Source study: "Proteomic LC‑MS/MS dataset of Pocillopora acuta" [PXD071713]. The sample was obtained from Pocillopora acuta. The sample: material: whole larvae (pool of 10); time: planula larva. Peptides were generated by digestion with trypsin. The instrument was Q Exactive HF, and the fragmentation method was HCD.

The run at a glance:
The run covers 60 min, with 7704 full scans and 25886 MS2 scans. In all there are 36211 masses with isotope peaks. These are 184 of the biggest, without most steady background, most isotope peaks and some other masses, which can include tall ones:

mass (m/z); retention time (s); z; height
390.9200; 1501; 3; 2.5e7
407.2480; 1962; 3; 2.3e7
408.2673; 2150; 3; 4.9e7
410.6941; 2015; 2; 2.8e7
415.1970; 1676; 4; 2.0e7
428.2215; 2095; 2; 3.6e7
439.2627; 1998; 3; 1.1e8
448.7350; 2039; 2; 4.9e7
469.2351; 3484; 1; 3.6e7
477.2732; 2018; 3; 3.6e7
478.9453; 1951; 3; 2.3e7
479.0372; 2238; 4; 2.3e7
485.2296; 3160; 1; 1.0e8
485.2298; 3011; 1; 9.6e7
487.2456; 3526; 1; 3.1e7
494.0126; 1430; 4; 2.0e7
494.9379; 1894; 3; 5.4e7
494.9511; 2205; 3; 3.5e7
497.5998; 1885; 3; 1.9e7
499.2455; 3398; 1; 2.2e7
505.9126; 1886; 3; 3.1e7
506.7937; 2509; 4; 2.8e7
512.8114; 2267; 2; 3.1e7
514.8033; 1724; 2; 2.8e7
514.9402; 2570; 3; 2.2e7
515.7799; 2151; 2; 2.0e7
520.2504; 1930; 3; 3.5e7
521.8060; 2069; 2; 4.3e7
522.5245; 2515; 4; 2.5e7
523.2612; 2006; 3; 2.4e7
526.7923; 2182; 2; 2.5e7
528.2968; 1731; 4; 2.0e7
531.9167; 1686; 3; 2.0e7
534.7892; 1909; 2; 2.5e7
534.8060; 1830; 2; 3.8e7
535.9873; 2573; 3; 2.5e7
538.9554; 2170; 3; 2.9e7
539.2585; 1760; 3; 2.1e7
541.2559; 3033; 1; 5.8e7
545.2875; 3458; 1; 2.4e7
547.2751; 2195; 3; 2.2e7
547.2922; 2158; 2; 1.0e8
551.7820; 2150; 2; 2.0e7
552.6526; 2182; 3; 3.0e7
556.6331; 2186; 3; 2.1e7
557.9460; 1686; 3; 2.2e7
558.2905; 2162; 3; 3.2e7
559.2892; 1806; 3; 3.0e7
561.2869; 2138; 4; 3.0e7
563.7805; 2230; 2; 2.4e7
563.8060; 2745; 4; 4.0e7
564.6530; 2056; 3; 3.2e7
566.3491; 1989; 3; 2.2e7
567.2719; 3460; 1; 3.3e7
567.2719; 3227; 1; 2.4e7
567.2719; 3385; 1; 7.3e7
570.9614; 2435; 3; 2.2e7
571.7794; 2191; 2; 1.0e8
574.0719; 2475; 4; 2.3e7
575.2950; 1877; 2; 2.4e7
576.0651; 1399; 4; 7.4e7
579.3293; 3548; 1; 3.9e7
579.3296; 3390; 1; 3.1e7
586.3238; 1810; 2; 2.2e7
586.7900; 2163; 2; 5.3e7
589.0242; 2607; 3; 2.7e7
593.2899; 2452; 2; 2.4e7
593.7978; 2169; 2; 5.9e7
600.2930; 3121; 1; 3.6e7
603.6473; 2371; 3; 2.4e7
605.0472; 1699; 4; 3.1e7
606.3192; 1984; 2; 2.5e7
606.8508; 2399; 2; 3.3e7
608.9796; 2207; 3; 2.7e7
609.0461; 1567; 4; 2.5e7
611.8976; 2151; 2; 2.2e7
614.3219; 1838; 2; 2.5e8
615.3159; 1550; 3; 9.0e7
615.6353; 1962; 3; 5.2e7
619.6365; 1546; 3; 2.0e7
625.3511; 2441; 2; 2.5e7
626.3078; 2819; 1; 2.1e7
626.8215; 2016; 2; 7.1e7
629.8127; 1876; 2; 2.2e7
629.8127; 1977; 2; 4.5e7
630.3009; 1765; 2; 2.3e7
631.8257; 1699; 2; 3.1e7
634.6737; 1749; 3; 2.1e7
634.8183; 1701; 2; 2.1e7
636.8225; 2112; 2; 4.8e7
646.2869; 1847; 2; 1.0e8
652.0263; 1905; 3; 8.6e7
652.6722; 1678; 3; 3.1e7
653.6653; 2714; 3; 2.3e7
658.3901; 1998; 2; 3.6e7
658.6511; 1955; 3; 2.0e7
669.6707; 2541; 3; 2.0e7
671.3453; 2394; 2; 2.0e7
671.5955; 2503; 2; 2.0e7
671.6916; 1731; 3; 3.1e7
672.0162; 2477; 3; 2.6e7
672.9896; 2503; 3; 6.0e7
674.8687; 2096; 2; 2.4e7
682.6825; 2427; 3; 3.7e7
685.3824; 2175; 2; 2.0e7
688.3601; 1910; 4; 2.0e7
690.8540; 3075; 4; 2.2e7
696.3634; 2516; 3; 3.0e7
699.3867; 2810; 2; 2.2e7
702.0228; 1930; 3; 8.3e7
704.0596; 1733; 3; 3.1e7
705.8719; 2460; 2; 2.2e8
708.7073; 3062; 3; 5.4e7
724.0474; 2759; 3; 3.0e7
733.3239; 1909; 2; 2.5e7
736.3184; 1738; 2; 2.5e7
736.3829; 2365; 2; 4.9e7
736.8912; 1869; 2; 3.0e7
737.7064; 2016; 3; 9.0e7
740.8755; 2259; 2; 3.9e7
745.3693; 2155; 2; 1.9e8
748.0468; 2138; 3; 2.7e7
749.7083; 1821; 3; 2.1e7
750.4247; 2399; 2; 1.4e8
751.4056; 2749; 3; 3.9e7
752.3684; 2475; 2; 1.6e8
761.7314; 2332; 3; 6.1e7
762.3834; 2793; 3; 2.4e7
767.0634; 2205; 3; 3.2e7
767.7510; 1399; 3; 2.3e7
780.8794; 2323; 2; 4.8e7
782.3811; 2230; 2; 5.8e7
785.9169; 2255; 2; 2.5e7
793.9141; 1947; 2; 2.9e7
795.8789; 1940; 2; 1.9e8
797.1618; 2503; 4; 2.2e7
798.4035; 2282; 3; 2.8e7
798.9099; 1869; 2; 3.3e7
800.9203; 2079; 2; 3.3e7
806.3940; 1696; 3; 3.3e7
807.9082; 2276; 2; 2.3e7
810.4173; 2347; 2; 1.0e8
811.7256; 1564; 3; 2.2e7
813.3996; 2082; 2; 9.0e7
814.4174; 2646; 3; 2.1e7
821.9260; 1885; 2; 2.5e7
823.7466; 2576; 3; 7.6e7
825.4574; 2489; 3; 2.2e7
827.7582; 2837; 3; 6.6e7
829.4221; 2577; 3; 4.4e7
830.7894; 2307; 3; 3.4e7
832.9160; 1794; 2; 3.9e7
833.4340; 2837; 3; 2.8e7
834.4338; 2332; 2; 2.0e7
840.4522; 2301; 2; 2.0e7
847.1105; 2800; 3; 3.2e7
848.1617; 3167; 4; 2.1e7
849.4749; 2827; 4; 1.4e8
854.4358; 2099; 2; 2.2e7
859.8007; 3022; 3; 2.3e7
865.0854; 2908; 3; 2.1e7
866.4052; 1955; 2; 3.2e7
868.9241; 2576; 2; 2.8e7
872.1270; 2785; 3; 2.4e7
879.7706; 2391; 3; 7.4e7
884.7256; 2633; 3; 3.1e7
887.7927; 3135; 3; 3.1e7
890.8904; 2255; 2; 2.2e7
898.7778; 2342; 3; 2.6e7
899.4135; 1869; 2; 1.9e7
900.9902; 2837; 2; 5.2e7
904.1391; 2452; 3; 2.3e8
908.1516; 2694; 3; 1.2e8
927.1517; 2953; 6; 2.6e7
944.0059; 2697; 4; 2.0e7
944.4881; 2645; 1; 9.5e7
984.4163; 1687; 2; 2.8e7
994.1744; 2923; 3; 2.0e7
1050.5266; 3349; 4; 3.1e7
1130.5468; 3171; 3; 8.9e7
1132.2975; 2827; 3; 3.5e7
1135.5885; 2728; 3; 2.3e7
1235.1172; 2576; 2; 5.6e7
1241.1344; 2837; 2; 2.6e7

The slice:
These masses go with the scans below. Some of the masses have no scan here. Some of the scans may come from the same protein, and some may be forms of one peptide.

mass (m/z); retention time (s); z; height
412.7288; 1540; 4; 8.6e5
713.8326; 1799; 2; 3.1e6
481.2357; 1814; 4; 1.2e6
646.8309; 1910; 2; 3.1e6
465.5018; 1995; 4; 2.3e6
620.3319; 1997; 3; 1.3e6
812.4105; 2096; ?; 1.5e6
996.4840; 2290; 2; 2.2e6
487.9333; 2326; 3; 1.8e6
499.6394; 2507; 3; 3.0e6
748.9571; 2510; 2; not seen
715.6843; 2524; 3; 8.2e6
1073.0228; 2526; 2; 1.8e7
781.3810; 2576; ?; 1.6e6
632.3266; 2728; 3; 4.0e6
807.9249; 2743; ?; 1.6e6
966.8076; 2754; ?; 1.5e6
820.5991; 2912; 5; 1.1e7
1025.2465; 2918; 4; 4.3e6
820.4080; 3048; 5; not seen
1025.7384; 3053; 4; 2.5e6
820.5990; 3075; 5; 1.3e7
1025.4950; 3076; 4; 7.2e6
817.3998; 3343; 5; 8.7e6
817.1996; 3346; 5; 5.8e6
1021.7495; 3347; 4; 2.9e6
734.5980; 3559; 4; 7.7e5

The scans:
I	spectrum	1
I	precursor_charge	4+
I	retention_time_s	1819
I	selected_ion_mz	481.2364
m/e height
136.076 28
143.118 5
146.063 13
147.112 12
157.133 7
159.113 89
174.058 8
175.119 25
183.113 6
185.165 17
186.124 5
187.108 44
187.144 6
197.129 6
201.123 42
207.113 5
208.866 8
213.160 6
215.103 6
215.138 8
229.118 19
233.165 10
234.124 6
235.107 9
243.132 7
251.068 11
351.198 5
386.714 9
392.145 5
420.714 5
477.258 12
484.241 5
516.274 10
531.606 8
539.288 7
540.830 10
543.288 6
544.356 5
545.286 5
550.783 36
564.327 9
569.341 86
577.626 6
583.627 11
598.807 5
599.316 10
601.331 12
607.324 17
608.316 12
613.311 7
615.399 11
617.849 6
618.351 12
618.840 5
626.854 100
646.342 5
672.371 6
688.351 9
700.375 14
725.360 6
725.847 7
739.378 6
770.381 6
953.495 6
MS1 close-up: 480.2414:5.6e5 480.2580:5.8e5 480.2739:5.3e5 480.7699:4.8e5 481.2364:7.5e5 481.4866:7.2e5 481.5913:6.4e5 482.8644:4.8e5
Peak identities: 175.119 y_1, 700.375 y_12^2+, 146.063 a_1, 583.627 y_15^3+, 516.274 y_13^3+, 386.714 y_6^2+, 564.327 y_4, 174.058 b_1, 598.807 y_10-18^2+, 545.286 y_14^3+, 351.198 y_5^2+
Proposed peptides:
1) (+42.01)-MDSFGKEALEAHNKFR (90%)

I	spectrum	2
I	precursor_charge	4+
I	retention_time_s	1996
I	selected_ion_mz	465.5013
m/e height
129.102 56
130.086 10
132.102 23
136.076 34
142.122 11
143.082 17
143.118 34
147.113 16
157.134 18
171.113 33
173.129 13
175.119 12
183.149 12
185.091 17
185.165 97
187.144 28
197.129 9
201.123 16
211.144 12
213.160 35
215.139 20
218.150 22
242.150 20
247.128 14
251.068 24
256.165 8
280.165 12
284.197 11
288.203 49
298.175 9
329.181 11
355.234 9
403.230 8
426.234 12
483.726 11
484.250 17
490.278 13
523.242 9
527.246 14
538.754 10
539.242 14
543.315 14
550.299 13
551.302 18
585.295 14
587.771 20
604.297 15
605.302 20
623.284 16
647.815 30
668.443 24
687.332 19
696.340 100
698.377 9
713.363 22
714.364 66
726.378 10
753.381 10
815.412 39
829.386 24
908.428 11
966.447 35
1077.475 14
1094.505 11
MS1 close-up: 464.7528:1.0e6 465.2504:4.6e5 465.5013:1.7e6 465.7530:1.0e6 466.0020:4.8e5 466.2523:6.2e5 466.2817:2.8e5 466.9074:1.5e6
Peak identities: 696.340 y_12^2+, 185.165 a_2, 129.102 y_1-18, 815.412 y_15-17^2+, 213.160 b_2, 966.447 y_8, 143.118 VA-28 internal, 171.113 VA internal, 647.815 y_11^2+, 829.386 y_7, 218.150 y_2, 242.150 IQ internal, 687.332 y_12-18^2+, 185.091 PS internal, 143.082 AA internal, 484.250 y_4, 201.123 y_2-17, 147.113 y_1, 604.297 y_10^2+, 1077.475 y_9-17, 539.242 y_9-17^2+, 426.234 PSIQ internal, 211.144 LP internal, 183.149 LP-28 internal, 280.165 LPS-18 internal, 329.181 y_3-18, 483.726 y_8^2+, 284.197 b_3, 1094.505 y_9, 726.378 y_6, 130.086 y_1-17, 538.754 y_9-18^2+, 355.234 b_4, 298.175 LPS internal, 256.165 AAL internal
Proposed peptides:
1) IVAALPSIQHCLEHEAK (90%)

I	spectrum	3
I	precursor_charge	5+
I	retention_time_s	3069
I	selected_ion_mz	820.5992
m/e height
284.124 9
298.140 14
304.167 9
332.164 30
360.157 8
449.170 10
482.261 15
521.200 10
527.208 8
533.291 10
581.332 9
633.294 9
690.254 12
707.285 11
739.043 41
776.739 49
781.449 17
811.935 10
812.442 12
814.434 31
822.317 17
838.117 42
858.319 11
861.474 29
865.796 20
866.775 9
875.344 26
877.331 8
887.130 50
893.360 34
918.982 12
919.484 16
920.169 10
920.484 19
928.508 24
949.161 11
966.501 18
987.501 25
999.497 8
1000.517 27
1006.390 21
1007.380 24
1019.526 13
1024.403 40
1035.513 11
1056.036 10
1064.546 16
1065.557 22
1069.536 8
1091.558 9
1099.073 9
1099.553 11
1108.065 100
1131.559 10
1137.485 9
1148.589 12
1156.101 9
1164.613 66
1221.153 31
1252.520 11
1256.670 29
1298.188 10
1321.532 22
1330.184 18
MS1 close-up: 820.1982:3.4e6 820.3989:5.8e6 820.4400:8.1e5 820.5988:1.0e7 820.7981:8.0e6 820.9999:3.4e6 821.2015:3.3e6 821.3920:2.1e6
Peak identities: 1108.065 y_19^2+, 1164.613 y_20^2+, 887.130 y_23^3+, 776.739 y_20^3+, 838.117 y_22^3+, 739.043 y_19^3+, 1024.403 b_10, 893.360 b_9, 814.434 y_21^3+, 1221.153 y_21^2+, 332.164 M(+15.99)AL internal, 1256.670 y_22^2+, 861.474 y_15^2+, 1000.517 y_17^2+, 875.344 b_9-18, 987.501 y_26^3+, 928.508 y_8, 1007.380 b_10-17, 1321.532 b_13-18, 1065.557 y_9, 1006.390 b_10-18, 1330.184 y_23^2+, 781.449 y_7, 822.317 b_8, 919.484 y_16^2+ M+1, 1064.546 y_18^2+, 482.261 y_4, 918.982 y_16^2+, 812.442 y_14^2+ M+1, 949.161 y_25^3+, 1252.520 b_12, 1099.553 y_19-17^2+, 449.170 DSVM(+15.99) internal, 533.291 y_9^2+, 811.935 y_14^2+, 1056.036 y_18-17^2+, 1298.188 y_23-64^2+, 1156.101 y_20-17^2+, 1137.485 b_11, 581.332 y_5, 1099.073 y_19-18^2+, 360.157 MLD internal, 527.208 b_6-17
Proposed peptides:
1) SVGADNYDAMLDSVM(+15.99)ALISQYDVGRDKTHFSIVTYAK at M+2 (99%)

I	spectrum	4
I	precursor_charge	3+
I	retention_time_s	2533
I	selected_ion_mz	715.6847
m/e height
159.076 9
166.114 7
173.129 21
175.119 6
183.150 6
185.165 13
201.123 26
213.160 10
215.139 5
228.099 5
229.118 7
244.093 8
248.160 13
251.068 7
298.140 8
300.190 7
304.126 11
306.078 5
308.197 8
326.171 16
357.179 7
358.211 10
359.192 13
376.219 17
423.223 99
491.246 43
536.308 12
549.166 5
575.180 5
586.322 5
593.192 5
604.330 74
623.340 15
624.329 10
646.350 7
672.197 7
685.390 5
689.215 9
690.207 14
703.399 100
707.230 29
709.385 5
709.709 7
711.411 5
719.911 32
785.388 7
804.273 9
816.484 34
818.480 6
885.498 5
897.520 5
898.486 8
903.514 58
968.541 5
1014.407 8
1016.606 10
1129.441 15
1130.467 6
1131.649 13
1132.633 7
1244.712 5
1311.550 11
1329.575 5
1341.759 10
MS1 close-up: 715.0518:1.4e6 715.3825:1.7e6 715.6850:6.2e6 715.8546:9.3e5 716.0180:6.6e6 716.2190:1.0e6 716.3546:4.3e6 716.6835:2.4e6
Peak identities: 703.399 y_6, 423.223 PPLD internal, 604.330 y_5, 903.514 y_8, 491.246 y_4, 816.484 y_7, 719.911 y_13^2+, 707.230 b_7, 201.123 IS internal, 173.129 IS-28 internal, 376.219 y_3, 326.171 PLD internal, 623.340 PPLDIS internal, 1129.441 b_11, 690.207 b_7-17, 359.192 y_3-17, 248.160 y_2, 185.165 IV-28 internal, 536.308 PPLDI internal, 1311.550 b_13-18, 1341.759 y_12, 1016.606 y_9, 213.160 IV internal, 358.211 y_3-18, 159.076 b_2, 689.215 b_7-18, 244.093 EN internal, 308.197 PPL internal, 229.118 LD internal, 300.190 SIV internal, 357.179 IDQ internal, 593.192 b_6, 575.180 b_6-18, 885.498 y_8-18, 586.322 y_5-18, 1244.712 y_11, 685.390 y_6-18, 306.078 SDC internal, 228.099 b_3-18
Proposed peptides:
1) ASSDCENPPLDISIVIDQTK (90%)

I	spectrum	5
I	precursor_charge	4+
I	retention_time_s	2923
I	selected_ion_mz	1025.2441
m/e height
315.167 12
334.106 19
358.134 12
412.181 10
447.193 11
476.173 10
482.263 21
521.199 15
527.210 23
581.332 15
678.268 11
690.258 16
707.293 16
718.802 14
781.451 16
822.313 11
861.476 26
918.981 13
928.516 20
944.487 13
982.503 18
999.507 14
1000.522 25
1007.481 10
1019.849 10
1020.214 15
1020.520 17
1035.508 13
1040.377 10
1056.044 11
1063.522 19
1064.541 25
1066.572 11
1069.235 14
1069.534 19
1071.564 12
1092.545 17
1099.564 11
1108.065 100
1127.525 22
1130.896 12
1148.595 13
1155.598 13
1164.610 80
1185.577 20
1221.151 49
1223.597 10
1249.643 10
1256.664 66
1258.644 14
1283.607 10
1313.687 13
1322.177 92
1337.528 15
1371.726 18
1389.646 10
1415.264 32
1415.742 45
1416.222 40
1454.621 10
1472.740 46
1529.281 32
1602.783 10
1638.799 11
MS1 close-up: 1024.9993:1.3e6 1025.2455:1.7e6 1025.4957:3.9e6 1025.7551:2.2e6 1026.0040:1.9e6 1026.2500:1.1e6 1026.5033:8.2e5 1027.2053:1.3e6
Peak identities: 1108.065 y_19^2+, 1322.177 y_23^2+, 1164.610 y_20^2+, 1256.664 y_22^2+, 1221.151 y_21^2+, 1472.740 y_26^2+, 1529.281 y_27^2+, 861.476 y_15^2+, 1000.522 y_17^2+, 1064.541 y_18^2+, 527.210 b_6-17, 482.263 y_4, 928.516 y_8, 334.106 DAM(+15.99) internal, 1371.726 y_24^2+, 1092.545 y_29^3+, 781.451 y_7, 707.293 b_7, 581.332 y_5, 1337.528 b_13-18, 1313.687 y_23-17^2+, 1155.598 y_20-18^2+, 1148.595 y_10-18, 918.981 y_16^2+, 1130.896 y_30^3+, 315.167 b_4, 358.134 GADN internal, 1099.564 y_19-17^2+, 822.313 b_8, 447.193 DAM(+15.99)L internal, 1056.044 y_18-17^2+, 1019.849 y_27^3+, 412.181 b_5-18, 1602.783 y_28^2+, 1454.621 b_14
Proposed peptides:
1) SVGADNYDAM(+15.99)LDSVMALISQYDVGRDKTHFSIVTYAK at M+1 (95%)

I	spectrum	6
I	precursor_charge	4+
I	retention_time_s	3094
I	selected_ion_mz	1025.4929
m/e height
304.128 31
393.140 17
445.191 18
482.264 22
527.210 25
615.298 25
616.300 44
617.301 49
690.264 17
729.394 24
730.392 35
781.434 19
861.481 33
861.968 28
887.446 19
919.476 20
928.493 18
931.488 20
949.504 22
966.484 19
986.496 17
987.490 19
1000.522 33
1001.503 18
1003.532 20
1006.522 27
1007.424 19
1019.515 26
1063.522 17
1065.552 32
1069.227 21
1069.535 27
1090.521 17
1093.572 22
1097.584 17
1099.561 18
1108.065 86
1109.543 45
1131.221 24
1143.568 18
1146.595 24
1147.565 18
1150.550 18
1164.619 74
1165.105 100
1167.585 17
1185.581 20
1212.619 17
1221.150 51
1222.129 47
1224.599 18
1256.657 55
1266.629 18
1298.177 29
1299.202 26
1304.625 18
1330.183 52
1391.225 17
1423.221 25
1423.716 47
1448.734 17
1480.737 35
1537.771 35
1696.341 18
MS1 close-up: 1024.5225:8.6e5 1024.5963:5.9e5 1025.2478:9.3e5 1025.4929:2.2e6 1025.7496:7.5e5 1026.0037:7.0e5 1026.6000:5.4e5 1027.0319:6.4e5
Peak identities: 1108.065 y_19^2+, 1164.619 y_20^2+, 1256.657 y_22^2+, 1330.183 y_23^2+, 1221.150 y_21^2+, 1423.716 y_25^2+ M+1, 1480.737 y_26^2+, 1000.522 y_17^2+, 861.481 y_15^2+, 1065.552 y_9, 1298.177 y_23-64^2+, 527.210 b_6-18, 1423.221 y_25^2+, 482.264 y_4, 781.434 y_7, 987.490 y_26^3+, 1099.561 y_19-17^2+, 1304.625 y_35^3+, 1212.619 y_21-17^2+, 690.264 b_7-18
Proposed peptides:
1) SVGADN(+0.98)YDAMLDSVM(+15.99)ALISQYDVGRDKTHFSIVTYAK at M+1 (70%)
2) SVGADNYDAMLDSVM(+15.99)ALISQYDVGRDKTHFSIVTYAK at M+2 (20%)

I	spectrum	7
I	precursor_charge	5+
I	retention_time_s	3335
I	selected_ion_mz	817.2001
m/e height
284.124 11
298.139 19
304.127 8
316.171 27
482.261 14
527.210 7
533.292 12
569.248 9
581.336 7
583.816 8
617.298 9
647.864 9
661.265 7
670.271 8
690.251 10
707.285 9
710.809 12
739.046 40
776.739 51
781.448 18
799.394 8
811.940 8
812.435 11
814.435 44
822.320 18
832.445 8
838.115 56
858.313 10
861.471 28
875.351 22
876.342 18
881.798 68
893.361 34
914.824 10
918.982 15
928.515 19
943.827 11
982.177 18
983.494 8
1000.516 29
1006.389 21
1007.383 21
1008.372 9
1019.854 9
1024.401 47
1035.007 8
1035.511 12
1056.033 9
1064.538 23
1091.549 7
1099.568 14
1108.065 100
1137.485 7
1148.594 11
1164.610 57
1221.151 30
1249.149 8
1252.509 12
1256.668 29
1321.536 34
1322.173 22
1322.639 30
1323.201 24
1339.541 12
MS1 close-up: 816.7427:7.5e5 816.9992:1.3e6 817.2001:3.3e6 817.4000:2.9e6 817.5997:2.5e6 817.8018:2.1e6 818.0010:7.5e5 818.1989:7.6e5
Peak identities: 1108.065 y_19^2+, 881.798 y_23^3+, 1164.610 y_20^2+, 838.115 y_22^3+, 776.739 y_20^3+, 1024.401 b_10, 814.435 y_21^3+, 739.046 y_19^3+, 893.361 b_9, 1321.536 b_13-18, 1221.151 y_21^2+, 1000.516 y_17^2+, 1256.668 y_22^2+, 861.471 y_15^2+, 316.171 AML internal, 1064.538 y_18^2+, 1322.173 y_23^2+, 875.351 b_9-18, 1007.383 b_10-17, 1006.389 b_10-18, 928.515 y_8, 822.320 b_8, 876.342 b_9-17, 781.448 y_7, 982.177 y_26^3+, 918.982 y_16^2+, 482.261 y_4, 1099.568 y_19-17^2+, 1339.541 b_13, 1252.509 b_12, 533.292 y_9^2+, 812.435 y_14^2+ M+1, 1148.594 y_10-18, 943.827 y_25^3+, 914.824 y_24^3+, 707.285 b_7, 1019.854 y_27^3+, 1056.033 y_18-17^2+, 647.864 y_11^2+, 811.940 y_14^2+, 583.816 y_10^2+, 527.210 b_6-17, 581.336 y_5, 1137.485 b_11
Proposed peptides:
1) SVGADNYDAMLDSVMALISQYDVGRDKTHFSIVTYAK at M+1 (99%)

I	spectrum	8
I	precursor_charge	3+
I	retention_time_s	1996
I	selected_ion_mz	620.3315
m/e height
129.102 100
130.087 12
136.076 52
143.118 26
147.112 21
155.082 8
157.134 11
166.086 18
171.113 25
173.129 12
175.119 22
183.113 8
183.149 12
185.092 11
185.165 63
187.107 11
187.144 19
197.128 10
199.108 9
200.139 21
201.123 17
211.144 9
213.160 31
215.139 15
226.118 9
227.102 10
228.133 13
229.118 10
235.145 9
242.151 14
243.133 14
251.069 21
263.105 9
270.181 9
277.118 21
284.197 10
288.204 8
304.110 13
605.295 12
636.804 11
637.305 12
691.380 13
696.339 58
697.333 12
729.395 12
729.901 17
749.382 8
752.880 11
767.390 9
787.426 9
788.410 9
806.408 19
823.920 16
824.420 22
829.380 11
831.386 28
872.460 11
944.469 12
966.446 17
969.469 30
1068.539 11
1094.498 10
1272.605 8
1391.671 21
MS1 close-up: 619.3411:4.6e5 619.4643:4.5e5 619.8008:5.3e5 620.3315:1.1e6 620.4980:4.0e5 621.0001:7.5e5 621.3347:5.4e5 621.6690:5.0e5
The same neutral mass as scan 2, at another charge and at about the same time. Recurring here: that scan's b_2, b_3, y_1, y_7, y_8, y_9 and y_12^2+.
Peak identities: 129.102 y_1-18, 185.165 a_2, 696.339 y_12^2+, 213.160 b_2, 824.420 y_15^2+ M+1, 1391.671 y_12, 200.139 y_2-18, 147.112 y_1, 201.123 y_2-17, 966.446 y_8, 823.920 y_15^2+, 242.151 VAA internal, 130.087 y_1-17, 829.380 y_7, 752.880 y_13^2+, 284.197 b_3, 1094.498 y_9
Proposed peptides:
1) IVAALPSIQHCLEHEAK (90%)

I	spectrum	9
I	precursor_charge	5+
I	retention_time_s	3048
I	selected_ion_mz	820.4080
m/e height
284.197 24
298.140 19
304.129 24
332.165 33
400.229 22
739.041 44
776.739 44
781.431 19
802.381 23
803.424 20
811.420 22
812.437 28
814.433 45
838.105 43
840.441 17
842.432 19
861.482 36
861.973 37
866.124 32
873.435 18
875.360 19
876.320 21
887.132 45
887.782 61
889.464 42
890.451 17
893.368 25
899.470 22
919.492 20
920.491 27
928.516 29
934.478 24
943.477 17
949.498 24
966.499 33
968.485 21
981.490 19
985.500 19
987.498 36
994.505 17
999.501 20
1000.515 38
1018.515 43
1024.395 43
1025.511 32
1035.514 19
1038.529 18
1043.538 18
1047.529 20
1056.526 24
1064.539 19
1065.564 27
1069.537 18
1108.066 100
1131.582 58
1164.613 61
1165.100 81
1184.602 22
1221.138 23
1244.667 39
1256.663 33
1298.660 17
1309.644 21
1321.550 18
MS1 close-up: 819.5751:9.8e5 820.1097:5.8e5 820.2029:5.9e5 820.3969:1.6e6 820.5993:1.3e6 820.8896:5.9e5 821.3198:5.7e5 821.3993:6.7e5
Peak identities: 1108.066 y_19^2+, 1164.613 y_20^2+, 887.132 y_23^3+, 814.433 y_21^3+, 776.739 y_20^3+, 739.041 y_19^3+, 1024.395 b_10, 838.105 y_22^3+, 1000.515 y_17^2+, 861.482 y_15^2+, 987.498 y_26^3+, 332.165 M(+15.99)AL internal, 1256.663 y_22^2+, 928.516 y_8, 1065.564 y_9, 893.368 b_9, 1221.138 y_21^2+, 400.229 RDK internal, 876.320 b_9-17, 803.424 y_14-17^2+, 781.431 y_7, 875.360 b_9-18, 1064.539 y_18^2+, 1321.550 b_13-18
Proposed peptides:
1) SVGADNYDAMLDSVM(+15.99)ALISQYDVGRDKTHFSIVTYAK at M+1 (85%)

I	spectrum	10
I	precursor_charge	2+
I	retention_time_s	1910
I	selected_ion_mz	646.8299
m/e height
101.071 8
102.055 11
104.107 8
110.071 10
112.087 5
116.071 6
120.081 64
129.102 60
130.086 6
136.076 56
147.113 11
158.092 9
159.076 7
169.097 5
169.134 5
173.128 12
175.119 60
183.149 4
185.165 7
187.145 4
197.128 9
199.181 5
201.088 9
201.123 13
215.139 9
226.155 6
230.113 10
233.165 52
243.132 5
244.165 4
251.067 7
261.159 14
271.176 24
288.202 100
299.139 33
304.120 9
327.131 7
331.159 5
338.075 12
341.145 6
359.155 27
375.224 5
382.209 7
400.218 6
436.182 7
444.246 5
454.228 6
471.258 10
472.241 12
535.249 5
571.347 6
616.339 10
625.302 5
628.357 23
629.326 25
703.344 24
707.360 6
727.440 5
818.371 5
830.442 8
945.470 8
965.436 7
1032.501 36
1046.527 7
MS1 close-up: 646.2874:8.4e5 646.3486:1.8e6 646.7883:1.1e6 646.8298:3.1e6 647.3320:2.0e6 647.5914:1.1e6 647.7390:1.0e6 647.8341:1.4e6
Peak identities: 120.081 immonium F, 129.102 y_1-18, 233.165 a_2, 1032.501 y_10, 261.159 b_2, 147.113 y_1, 102.055 immonium E, 830.442 y_8, 945.470 y_9, 130.086 y_1-17, 571.347 y_5, 727.440 y_7, 375.224 y_3
Proposed peptides:
1) FLSDCVGPVVEK (90%)

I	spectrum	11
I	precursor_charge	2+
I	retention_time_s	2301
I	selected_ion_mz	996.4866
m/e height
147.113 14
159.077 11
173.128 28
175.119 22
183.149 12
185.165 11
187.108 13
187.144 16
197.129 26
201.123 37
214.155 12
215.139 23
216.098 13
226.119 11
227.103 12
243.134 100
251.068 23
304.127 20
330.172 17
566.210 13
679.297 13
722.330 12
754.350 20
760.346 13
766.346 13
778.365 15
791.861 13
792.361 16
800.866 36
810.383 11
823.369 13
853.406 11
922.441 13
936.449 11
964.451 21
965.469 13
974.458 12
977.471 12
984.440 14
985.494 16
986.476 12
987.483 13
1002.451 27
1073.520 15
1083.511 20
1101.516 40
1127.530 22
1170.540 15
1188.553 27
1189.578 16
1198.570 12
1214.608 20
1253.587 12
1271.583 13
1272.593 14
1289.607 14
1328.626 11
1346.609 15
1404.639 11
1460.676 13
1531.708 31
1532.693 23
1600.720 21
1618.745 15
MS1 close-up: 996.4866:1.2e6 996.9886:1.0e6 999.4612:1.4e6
Peak identities: 243.134 y_2-18, 1101.516 b_10, 201.123 SL internal, 800.866 b_17-18^2+, 1531.708 b_16, 173.128 SL-28 internal, 1002.451 b_9, 1188.553 b_11, 1600.720 b_17-18, 304.127 b_3-18, 1214.608 y_13, 1083.511 b_10-18, 1346.609 b_13, 1170.540 b_11-18, 778.365 b_7, 1618.745 b_17, 1289.607 b_12, 984.440 b_9-18, 1272.593 b_12-18 M+1, 679.297 b_6, 566.210 b_5, 187.108 VS internal, 987.483 precursor-18^2+, 760.346 b_7-18, 1460.676 b_15, 216.098 TGG internal, 1271.583 b_12-18, 766.346 b_16^2+, 974.458 a_9, 1328.626 b_13-18, 159.077 GT internal
Proposed peptides:
1) YGTEDLVSHVSTGGGASLEL (99%)

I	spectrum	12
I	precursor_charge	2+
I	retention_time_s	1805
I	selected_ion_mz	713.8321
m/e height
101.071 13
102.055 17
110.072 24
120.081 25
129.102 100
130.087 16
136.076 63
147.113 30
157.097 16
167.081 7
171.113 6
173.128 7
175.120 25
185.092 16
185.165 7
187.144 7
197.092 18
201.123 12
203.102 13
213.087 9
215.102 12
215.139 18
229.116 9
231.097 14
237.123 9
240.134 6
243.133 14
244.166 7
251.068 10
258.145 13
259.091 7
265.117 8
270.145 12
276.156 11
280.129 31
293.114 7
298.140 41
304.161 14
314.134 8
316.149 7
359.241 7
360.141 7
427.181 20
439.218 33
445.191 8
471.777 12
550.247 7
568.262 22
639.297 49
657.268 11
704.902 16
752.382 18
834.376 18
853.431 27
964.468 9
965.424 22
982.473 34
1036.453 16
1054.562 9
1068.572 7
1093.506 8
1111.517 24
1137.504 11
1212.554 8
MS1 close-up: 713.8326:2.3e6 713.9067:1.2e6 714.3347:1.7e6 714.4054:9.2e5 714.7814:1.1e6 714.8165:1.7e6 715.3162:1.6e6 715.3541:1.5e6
Peak identities: 129.102 y_1-18, 136.076 immonium Y, 639.297 y_5, 298.140 b_3-18, 982.473 y_8, 439.218 y_3, 147.113 y_1, 853.431 y_7, 1111.517 y_9, 568.262 y_4, 427.181 b_4-18, 197.092 b_2-18, 752.382 y_6, 215.139 TL internal, 102.055 immonium E, 185.092 TT-18 internal, 130.087 y_1-17, 231.097 TE internal, 203.102 TT internal, 258.145 y_2-18, 215.102 b_2, 276.156 y_2, 657.268 b_6-18, 213.087 TE-18 internal, 964.468 y_8-18, 445.191 b_4, 1212.554 y_10, 265.117 EY-28 internal, 1093.506 y_9-18, 187.144 TL-28 internal, 316.149 b_3, 360.141 TEE internal, 293.114 EY internal, 259.091 EE internal, 550.247 y_4-18
Proposed peptides:
1) (+42.01)-ATTEETLAEYEK (99%)

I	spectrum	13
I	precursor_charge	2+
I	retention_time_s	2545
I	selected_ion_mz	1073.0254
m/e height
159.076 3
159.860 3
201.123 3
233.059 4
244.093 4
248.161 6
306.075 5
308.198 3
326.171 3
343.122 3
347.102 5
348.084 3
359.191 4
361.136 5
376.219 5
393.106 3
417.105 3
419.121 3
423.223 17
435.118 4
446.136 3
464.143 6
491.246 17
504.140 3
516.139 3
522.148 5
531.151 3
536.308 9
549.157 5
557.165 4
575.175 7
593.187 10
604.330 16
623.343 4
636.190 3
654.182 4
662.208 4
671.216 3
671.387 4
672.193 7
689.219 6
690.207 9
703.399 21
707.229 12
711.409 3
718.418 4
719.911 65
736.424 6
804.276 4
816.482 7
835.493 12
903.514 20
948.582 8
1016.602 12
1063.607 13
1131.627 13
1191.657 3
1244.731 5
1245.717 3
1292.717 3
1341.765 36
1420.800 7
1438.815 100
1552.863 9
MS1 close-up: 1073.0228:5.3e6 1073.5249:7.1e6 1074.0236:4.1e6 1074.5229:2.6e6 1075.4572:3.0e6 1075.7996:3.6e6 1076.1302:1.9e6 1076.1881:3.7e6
Same neutral mass as scan 4, in a different charge state and at about the same time. Shared peaks include that scan's y_4, y_5, y_6, y_7, y_8, y_9, y_12 and y_13^2+.
Peak identities: 1438.815 y_13, 719.911 y_13^2+, 1341.765 y_12, 703.399 y_6, 903.514 y_8, 491.246 y_4, 423.223 PPLD internal, 604.330 y_5, 1131.627 y_10, 1016.602 y_9, 707.229 b_7, 593.187 b_6, 536.308 PPLDI internal, 690.207 b_7-17, 1552.863 y_14, 575.175 b_6-18, 1420.800 y_13-18, 816.482 y_7, 464.143 b_5, 689.219 b_7-18, 248.161 y_2, 376.219 y_3, 347.102 CEN internal, 306.075 SDC internal, 361.136 b_4, 804.276 b_8, 233.059 CE internal, 623.343 PPLDIS internal, 244.093 EN internal, 671.387 y_12^2+, 435.118 SDCE internal, 359.191 y_3-17, 343.122 b_4-18, 159.076 b_2, 308.198 PPL internal, 348.084 DCE internal, 326.171 PLD internal, 446.136 b_5-18, 201.123 IS internal, 393.106 SSDC internal
Proposed peptides:
1) ASSDCENPPLDISIVIDQTK (90%)

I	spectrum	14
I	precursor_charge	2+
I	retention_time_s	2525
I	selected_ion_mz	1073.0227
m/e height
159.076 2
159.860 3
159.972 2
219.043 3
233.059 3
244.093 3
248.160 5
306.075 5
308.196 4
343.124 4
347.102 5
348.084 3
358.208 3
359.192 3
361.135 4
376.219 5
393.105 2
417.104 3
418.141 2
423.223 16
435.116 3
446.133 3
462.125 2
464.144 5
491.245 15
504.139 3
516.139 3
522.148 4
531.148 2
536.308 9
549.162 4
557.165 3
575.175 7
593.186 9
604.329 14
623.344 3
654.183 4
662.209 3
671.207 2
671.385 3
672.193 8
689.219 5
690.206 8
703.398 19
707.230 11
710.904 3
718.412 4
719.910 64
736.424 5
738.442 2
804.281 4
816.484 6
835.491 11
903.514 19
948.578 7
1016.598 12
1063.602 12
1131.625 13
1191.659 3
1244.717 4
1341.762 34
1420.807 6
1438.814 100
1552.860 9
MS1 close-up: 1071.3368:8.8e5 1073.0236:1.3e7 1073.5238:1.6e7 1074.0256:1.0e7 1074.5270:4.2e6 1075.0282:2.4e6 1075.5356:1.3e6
Same neutral mass as scan 4, at another charge and at about the same time. Recurring here: scan 4's y_5, y_6, y_7, y_8, y_9, y_11, y_12 and y_13^2+.
Peak identities: 1438.814 y_13, 719.910 y_13^2+, 1341.762 y_12, 703.398 y_6, 903.514 y_8, 423.223 PPLD internal, 491.245 y_4, 604.329 y_5, 1131.625 y_10, 1016.598 y_9, 707.230 b_7, 1552.860 y_14, 593.186 b_6, 536.308 PPLDI internal, 690.206 b_7-17, 575.175 b_6-18, 1420.807 y_13-18, 816.484 y_7, 689.219 b_7-18, 464.144 b_5, 248.160 y_2, 376.219 y_3, 347.102 CEN internal, 306.075 SDC internal, 361.135 b_4, 1244.717 y_11, 804.281 b_8, 308.196 PPL internal, 343.124 b_4-18, 244.093 EN internal, 233.059 CE internal, 348.084 DCE internal, 671.385 y_12^2+, 435.116 SDCE internal, 359.192 y_3-17, 446.133 b_5-18, 219.043 DC internal, 710.904 y_13-18^2+, 358.208 y_3-18, 159.076 b_2, 462.125 DCEN internal, 393.105 SSDC internal
Proposed peptides:
1) ASSDCENPPLDISIVIDQTK (90%)

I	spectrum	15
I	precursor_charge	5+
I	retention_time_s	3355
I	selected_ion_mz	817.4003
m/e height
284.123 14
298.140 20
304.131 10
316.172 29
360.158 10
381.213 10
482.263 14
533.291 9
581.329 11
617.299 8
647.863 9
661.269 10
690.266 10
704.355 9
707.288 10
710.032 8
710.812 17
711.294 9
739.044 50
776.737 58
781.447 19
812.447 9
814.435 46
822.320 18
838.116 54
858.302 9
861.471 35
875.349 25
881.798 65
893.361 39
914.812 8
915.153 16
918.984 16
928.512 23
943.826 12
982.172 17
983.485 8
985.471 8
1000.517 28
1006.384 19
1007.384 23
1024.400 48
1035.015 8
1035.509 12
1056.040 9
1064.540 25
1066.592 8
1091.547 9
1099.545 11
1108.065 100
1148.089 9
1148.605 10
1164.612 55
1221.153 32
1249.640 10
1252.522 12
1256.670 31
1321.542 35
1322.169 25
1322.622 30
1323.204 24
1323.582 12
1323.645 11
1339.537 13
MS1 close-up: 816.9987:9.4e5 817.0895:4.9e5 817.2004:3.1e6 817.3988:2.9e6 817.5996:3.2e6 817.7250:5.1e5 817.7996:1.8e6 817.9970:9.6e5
Peak identities: 1108.065 y_19^2+, 881.798 y_23^3+, 776.737 y_20^3+, 1164.612 y_20^2+, 838.116 y_22^3+, 739.044 y_19^3+, 1024.400 b_10, 814.435 y_21^3+, 893.361 b_9, 861.471 y_15^2+, 1321.542 b_13-18, 1221.153 y_21^2+, 1256.670 y_22^2+, 316.172 AML internal, 1000.517 y_17^2+, 1064.540 y_18^2+, 1322.169 y_23^2+, 875.349 b_9-18, 928.512 y_8, 1007.384 b_10-17, 781.447 y_7, 1006.384 b_10-18, 822.320 b_8, 982.172 y_26^3+, 915.153 y_24^3+ M+1, 918.984 y_16^2+, 482.263 y_4, 1339.537 b_13, 943.826 y_25^3+, 1252.522 b_12, 581.329 y_5, 1099.545 y_19-17^2+, 690.266 b_7-17, 1148.605 y_10-18, 381.213 y_3, 707.288 b_7, 360.158 MLD internal, 1056.040 y_18-17^2+, 533.291 y_9^2+, 647.863 y_11^2+, 710.032 y_18^3+, 914.812 y_24^3+
Proposed peptides:
1) SVGADNYDAMLDSVMALISQYDVGRDKTHFSIVTYAK at M+2 (99%)

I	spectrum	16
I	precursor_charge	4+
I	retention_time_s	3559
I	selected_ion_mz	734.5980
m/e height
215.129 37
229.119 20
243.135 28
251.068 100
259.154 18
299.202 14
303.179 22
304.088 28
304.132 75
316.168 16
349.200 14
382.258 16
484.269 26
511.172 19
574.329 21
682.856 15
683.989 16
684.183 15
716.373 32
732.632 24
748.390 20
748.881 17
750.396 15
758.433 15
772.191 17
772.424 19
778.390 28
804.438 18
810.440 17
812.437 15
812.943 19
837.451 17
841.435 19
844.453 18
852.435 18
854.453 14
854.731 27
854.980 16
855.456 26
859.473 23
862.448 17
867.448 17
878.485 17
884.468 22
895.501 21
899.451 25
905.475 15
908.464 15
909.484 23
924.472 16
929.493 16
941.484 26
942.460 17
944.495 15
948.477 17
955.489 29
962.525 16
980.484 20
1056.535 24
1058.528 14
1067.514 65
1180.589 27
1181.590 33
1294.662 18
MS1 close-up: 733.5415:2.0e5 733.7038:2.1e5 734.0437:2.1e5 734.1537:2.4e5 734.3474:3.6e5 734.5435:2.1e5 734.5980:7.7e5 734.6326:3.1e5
Peak identities: 1067.514 y_9, 1181.590 y_10 M+1, 955.489 y_17^2+, 1180.589 y_10, 1056.535 y_19^2+, 574.329 y_5, 748.390 y_13^2+, 980.484 y_8, 841.435 y_15^2+, 852.435 y_7, 682.856 y_12^2+
Proposed peptides:
1) SVGADNYDAMLDSVMALISQYDVGRDK at M+2 (85%)

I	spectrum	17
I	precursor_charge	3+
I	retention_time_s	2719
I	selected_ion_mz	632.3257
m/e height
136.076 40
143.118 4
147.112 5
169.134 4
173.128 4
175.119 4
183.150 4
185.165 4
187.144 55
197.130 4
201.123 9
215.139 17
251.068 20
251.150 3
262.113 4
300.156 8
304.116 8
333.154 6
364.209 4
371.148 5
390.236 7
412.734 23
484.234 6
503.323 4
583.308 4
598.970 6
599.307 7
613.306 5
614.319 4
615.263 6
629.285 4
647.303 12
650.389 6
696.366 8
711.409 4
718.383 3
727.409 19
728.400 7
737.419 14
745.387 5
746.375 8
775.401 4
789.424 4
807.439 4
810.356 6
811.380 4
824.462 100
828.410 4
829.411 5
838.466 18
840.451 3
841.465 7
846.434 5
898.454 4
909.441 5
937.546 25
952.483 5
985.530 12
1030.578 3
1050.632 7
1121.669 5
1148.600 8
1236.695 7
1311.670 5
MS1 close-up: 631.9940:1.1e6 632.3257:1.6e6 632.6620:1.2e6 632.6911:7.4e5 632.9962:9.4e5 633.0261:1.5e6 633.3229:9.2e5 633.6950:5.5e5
Peak identities: 136.076 immonium Y, 838.466 y_7, 737.419 y_6, 985.530 y_8, 647.303 PGSELY internal, 746.375 b_7, 1148.600 y_9, 599.307 y_15^3+ M+1, 390.236 y_3, 650.389 y_5, 598.970 y_15^3+, 147.112 y_1, 1311.670 y_10, 909.441 b_8, 503.323 y_4, 583.308 b_6, 197.130 b_2, 169.134 a_2, 718.383 a_7
Proposed peptides:
1) VPGSELYYFTSFLKDK at M+1 (99%)

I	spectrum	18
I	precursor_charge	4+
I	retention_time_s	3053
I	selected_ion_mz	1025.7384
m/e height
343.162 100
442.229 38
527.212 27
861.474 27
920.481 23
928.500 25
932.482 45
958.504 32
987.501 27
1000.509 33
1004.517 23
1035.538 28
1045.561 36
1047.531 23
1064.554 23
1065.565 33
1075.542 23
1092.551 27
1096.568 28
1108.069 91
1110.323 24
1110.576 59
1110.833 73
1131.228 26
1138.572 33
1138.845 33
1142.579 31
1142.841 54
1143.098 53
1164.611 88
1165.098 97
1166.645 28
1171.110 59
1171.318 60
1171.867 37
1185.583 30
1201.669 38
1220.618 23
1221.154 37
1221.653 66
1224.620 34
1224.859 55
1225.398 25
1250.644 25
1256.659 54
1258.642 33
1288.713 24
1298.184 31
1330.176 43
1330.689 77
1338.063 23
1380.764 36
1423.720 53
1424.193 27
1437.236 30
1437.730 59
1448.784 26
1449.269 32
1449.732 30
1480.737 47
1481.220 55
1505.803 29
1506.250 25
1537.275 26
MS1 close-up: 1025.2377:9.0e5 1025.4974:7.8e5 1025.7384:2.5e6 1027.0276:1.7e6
Peak identities: 343.162 VGAD internal, 1108.069 y_19^2+, 1164.611 y_20^2+, 1330.689 y_23^2+ M+1, 1221.653 y_21^2+ M+1, 1256.659 y_22^2+, 1480.737 y_26^2+, 1330.176 y_23^2+, 1221.154 y_21^2+, 1000.509 y_17^2+, 1065.565 y_9, 1298.184 y_23-64^2+, 1092.551 y_29^3+, 527.212 b_6-18, 987.501 y_26^3+, 861.474 y_15^2+, 1537.275 y_27^2+, 928.500 y_8, 1064.554 y_18^2+
Proposed peptides:
1) SVGADN(+0.98)YDAMLDSVM(+15.99)ALISQYDVGRDKTHFSIVTYAK at M+2 (70%)
2) SVGADNYDAMLDSVM(+15.99)ALISQYDVGRDKTHFSIVTYAK at M+3 (15%)

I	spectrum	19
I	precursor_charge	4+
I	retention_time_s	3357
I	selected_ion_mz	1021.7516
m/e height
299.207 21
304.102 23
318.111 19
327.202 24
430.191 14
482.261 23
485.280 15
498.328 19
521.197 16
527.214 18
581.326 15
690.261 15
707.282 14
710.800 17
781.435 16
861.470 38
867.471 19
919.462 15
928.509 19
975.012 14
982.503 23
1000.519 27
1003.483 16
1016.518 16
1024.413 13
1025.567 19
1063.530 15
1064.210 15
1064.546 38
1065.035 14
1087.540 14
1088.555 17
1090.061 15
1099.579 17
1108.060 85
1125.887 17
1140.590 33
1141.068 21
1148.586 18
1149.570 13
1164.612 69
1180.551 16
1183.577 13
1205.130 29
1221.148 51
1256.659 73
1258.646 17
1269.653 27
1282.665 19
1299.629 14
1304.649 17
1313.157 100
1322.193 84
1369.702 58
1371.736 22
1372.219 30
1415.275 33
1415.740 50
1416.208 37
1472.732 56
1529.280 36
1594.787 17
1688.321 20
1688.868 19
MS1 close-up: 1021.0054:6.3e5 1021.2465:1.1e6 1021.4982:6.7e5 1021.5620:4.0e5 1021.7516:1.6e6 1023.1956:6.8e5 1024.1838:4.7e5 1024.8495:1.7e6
Peak identities: 1313.157 y_23-18^2+, 1108.060 y_19^2+, 1322.193 y_23^2+, 1256.659 y_22^2+, 1164.612 y_20^2+, 1472.732 y_26^2+, 1221.148 y_21^2+, 1064.546 y_18^2+, 861.470 y_15^2+, 1529.280 y_27^2+, 1000.519 y_17^2+, 482.261 y_4, 1371.736 y_24^2+, 318.111 DAM internal, 928.509 y_8, 527.214 b_6-17, 1594.787 y_28^2+, 781.435 y_7, 581.326 y_5, 1063.530 y_28^3+, 690.261 b_7-17, 430.191 b_5, 1024.413 b_10
Proposed peptides:
1) SVGADNYDAMLDSVMALISQYDVGRDKTHFSIVTYAK at M+3 (90%)

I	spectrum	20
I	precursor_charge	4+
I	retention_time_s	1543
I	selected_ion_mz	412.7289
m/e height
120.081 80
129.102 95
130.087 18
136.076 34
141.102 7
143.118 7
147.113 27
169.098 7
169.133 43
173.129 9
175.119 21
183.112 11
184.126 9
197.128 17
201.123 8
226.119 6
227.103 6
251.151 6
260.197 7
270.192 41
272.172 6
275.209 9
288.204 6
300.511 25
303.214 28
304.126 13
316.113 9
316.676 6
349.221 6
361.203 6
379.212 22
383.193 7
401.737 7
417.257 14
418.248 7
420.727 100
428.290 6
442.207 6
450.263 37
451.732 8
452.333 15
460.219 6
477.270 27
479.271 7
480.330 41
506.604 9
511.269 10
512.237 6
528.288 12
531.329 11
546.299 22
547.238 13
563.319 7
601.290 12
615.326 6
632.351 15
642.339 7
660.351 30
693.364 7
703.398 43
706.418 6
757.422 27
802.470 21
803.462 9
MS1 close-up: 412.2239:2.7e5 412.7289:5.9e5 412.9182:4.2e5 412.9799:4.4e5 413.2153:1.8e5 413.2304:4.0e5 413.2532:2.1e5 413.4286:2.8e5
Peak identities: 129.102 y_1-18, 703.398 y_6, 450.263 y_8^2+, 136.076 immonium Y, 147.113 y_1, 477.270 y_9-17^2+, 300.511 y_8^3+, 802.470 y_7, 130.087 y_1-17, 275.209 y_2, 316.113 ADE internal, 401.737 y_7^2+, 383.193 PVAD internal, 460.219 b_4-18, 512.237 PVADE internal
Proposed peptides:
1) EGKYSLAPVADELKK (90%)

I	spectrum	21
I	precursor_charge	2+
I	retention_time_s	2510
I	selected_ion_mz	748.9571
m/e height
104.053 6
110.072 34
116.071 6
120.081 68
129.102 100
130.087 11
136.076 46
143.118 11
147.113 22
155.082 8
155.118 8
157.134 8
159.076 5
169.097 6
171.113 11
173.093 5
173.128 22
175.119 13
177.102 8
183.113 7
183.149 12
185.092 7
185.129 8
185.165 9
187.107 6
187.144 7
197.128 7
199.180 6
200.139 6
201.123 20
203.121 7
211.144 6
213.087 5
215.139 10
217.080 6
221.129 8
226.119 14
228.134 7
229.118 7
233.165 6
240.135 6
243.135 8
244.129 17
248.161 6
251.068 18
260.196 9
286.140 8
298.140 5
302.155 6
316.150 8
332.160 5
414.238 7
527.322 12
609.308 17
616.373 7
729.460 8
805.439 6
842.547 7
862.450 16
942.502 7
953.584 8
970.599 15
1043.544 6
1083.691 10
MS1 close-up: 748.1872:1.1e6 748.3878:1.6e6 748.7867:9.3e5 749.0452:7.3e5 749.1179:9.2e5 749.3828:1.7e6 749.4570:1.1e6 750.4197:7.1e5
Peak identities: 129.102 y_1-18, 147.113 y_1, 970.599 y_8, 527.322 b_5, 171.113 b_2, 130.087 y_1-17, 143.118 a_2, 1083.691 y_9, 260.196 y_2, 729.460 y_6, 953.584 y_8-17, 286.140 b_3, 842.547 y_7, 414.238 b_4, 616.373 y_5
Proposed peptides:
1) VADKIQLIENLLK (99%)

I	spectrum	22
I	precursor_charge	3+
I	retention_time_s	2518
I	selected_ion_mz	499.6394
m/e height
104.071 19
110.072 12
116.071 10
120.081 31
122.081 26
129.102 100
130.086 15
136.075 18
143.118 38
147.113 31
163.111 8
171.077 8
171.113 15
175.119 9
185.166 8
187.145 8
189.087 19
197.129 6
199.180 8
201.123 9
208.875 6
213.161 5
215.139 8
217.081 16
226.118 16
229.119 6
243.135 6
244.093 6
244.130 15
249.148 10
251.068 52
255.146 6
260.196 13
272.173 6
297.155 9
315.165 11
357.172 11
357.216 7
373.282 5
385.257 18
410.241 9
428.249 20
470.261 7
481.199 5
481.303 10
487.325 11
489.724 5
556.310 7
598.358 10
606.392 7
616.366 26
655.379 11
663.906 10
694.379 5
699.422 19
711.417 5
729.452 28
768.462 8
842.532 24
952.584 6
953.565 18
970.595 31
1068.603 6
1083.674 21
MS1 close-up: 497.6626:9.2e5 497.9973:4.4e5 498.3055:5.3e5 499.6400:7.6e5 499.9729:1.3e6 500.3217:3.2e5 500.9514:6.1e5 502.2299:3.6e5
Same neutral mass as scan 21, at another charge and at about the same time. The peaks in common include scan 21's b_2, y_1, y_2, y_5, y_6, y_7, y_8 and y_9.
Peak identities: 129.102 y_1-18, 143.118 a_2, 147.113 y_1, 970.595 y_8, 729.452 y_6, 616.366 y_5, 842.532 y_7, 1083.674 y_9, 428.249 ADKI internal, 699.422 y_12^2+, 953.565 y_8-17, 171.113 b_2, 130.086 y_1-17, 260.196 y_2, 487.325 y_4, 315.165 ADK internal, 655.379 b_6, 663.906 y_11^2+, 598.358 y_5-18, 187.145 y_3^2+, 768.462 b_7, 606.392 y_10^2+, 470.261 LIEN internal, 357.216 DKI internal, 952.584 y_8-18, 373.282 y_3
Proposed peptides:
1) VADKIQLIENLLK (99%)

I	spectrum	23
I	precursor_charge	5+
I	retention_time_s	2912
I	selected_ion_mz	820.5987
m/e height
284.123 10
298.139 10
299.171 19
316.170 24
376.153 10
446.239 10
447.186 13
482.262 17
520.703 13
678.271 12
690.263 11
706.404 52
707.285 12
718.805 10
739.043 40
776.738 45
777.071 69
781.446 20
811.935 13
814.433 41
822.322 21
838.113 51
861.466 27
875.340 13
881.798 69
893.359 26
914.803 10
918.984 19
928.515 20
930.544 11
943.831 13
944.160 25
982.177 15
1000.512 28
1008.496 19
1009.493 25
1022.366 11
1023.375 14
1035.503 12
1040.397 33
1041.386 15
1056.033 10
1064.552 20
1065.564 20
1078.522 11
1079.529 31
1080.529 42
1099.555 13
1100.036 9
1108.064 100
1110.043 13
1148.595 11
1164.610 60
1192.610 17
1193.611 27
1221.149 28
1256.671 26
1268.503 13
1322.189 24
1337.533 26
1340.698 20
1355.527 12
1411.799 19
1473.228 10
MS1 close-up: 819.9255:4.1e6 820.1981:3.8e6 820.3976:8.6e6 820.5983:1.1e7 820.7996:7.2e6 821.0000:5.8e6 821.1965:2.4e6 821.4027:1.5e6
Peak identities: 1108.064 y_19^2+, 777.071 y_20^3+ M+1, 881.798 y_23^3+, 1164.610 y_20^2+, 838.113 y_22^3+, 776.738 y_20^3+, 814.433 y_21^3+, 739.043 y_19^3+, 1040.397 b_10, 1000.512 y_17^2+, 1221.149 y_21^2+, 861.466 y_15^2+, 1256.671 y_22^2+, 1337.533 b_13-18, 893.359 b_9, 944.160 y_25^3+ M+1, 316.170 MAL internal, 1322.189 y_23^2+, 822.322 b_8, 781.446 y_7, 928.515 y_8, 1065.564 y_9, 1064.552 y_18^2+, 918.984 y_16^2+, 482.262 y_4, 982.177 y_26^3+, 1023.375 b_10-17, 1268.503 b_12, 943.831 y_25^3+, 875.340 b_9-18, 1099.555 y_19-17^2+, 811.935 y_14^2+, 1355.527 b_13, 690.263 b_7-17, 1148.595 y_10-18, 376.153 M(+15.99)LD internal, 1056.033 y_18-17^2+, 914.803 y_24^3+
Proposed peptides:
1) SVGADNYDAM(+15.99)LDSVMALISQYDVGRDKTHFSIVTYAK at M+2 (99%)

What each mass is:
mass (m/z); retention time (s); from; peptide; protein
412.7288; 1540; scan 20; EGKYSLAPVADELKK; Phosphoglycerate kinase (A0AAU9WH11)
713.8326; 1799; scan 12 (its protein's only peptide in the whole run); (+42.01)-ATTEETLAEYEK; RNMT-activating mini protein (A0A3M6TDD5) (rests on one peptide)
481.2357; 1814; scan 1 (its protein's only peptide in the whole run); (+42.01)-MDSFGKEALEAHNKFR; SCP domain-containing protein (A0A3M6UW74) (rests on one peptide)
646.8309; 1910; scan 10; FLSDCVGPVVEK; Phosphoglycerate kinase (A0AAU9WH11)
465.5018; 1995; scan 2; IVAALPSIQHCLEHEAK; Phosphoglycerate kinase (A0AAU9WH11)
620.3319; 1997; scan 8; IVAALPSIQHCLEHEAK; Phosphoglycerate kinase (A0AAU9WH11)
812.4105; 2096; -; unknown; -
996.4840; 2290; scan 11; YGTEDLVSHVSTGGGASLEL; Phosphoglycerate kinase (A0AAU9WH11)
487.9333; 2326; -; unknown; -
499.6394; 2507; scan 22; VADKIQLIENLLK; Phosphoglycerate kinase (A0AAU9WH11)
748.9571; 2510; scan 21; VADKIQLIENLLK; Phosphoglycerate kinase (A0AAU9WH11)
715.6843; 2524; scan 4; ASSDCENPPLDISIVIDQTK; VWFA domain-containing protein (A0AAU9WQ06)
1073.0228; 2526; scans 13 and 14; ASSDCENPPLDISIVIDQTK; VWFA domain-containing protein (A0AAU9WQ06)
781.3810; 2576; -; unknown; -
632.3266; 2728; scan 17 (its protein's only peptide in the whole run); VPGSELYYFTSFLKDK at M+1; Uncharacterized protein (A0A3M6UCY8) (rests on one peptide)
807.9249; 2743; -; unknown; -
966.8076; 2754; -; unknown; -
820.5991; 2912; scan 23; SVGADNYDAM(+15.99)LDSVMALISQYDVGRDKTHFSIVTYAK at M+2; VWFA domain-containing protein (A0AAU9WQ06)
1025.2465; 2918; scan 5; SVGADNYDAM(+15.99)LDSVMALISQYDVGRDKTHFSIVTYAK at M+1; VWFA domain-containing protein (A0AAU9WQ06)
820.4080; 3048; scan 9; SVGADNYDAMLDSVM(+15.99)ALISQYDVGRDKTHFSIVTYAK at M+1; VWFA domain-containing protein (A0AAU9WQ06)
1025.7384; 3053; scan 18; SVGADN(+0.98)YDAMLDSVM(+15.99)ALISQYDVGRDKTHFSIVTYAK at M+2 (uncertain); VWFA domain-containing protein (A0AAU9WQ06)
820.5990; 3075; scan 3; SVGADNYDAMLDSVM(+15.99)ALISQYDVGRDKTHFSIVTYAK at M+2; VWFA domain-containing protein (A0AAU9WQ06)
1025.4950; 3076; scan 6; SVGADN(+0.98)YDAMLDSVM(+15.99)ALISQYDVGRDKTHFSIVTYAK at M+1 (uncertain); VWFA domain-containing protein (A0AAU9WQ06)
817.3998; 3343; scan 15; SVGADNYDAMLDSVMALISQYDVGRDKTHFSIVTYAK at M+2; VWFA domain-containing protein (A0AAU9WQ06)
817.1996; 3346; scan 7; SVGADNYDAMLDSVMALISQYDVGRDKTHFSIVTYAK at M+1; VWFA domain-containing protein (A0AAU9WQ06)
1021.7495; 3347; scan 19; SVGADNYDAMLDSVMALISQYDVGRDKTHFSIVTYAK at M+3; VWFA domain-containing protein (A0AAU9WQ06)
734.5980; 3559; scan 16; SVGADNYDAMLDSVMALISQYDVGRDK at M+2; VWFA domain-containing protein (A0AAU9WQ06)

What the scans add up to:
- Scans 2, 8, 10, 11, 20, 21 and 22: 5 peptides of Phosphoglycerate kinase (PMEA_00005683, A0AAU9WH11, Pocillopora meandrina). These scans cover residues 40-56, 72-86, 94-105, 217-229 and 383-402 of its 417 residues.
- Scans 3, 4, 5, 6, 7, 9, 13, 14, 15, 16, 18, 19 and 23: 3 peptides of VWFA domain-containing protein (PMEA_00009234, A0AAU9WQ06, Pocillopora meandrina). These scans cover residues 12-68 of its 1151 residues.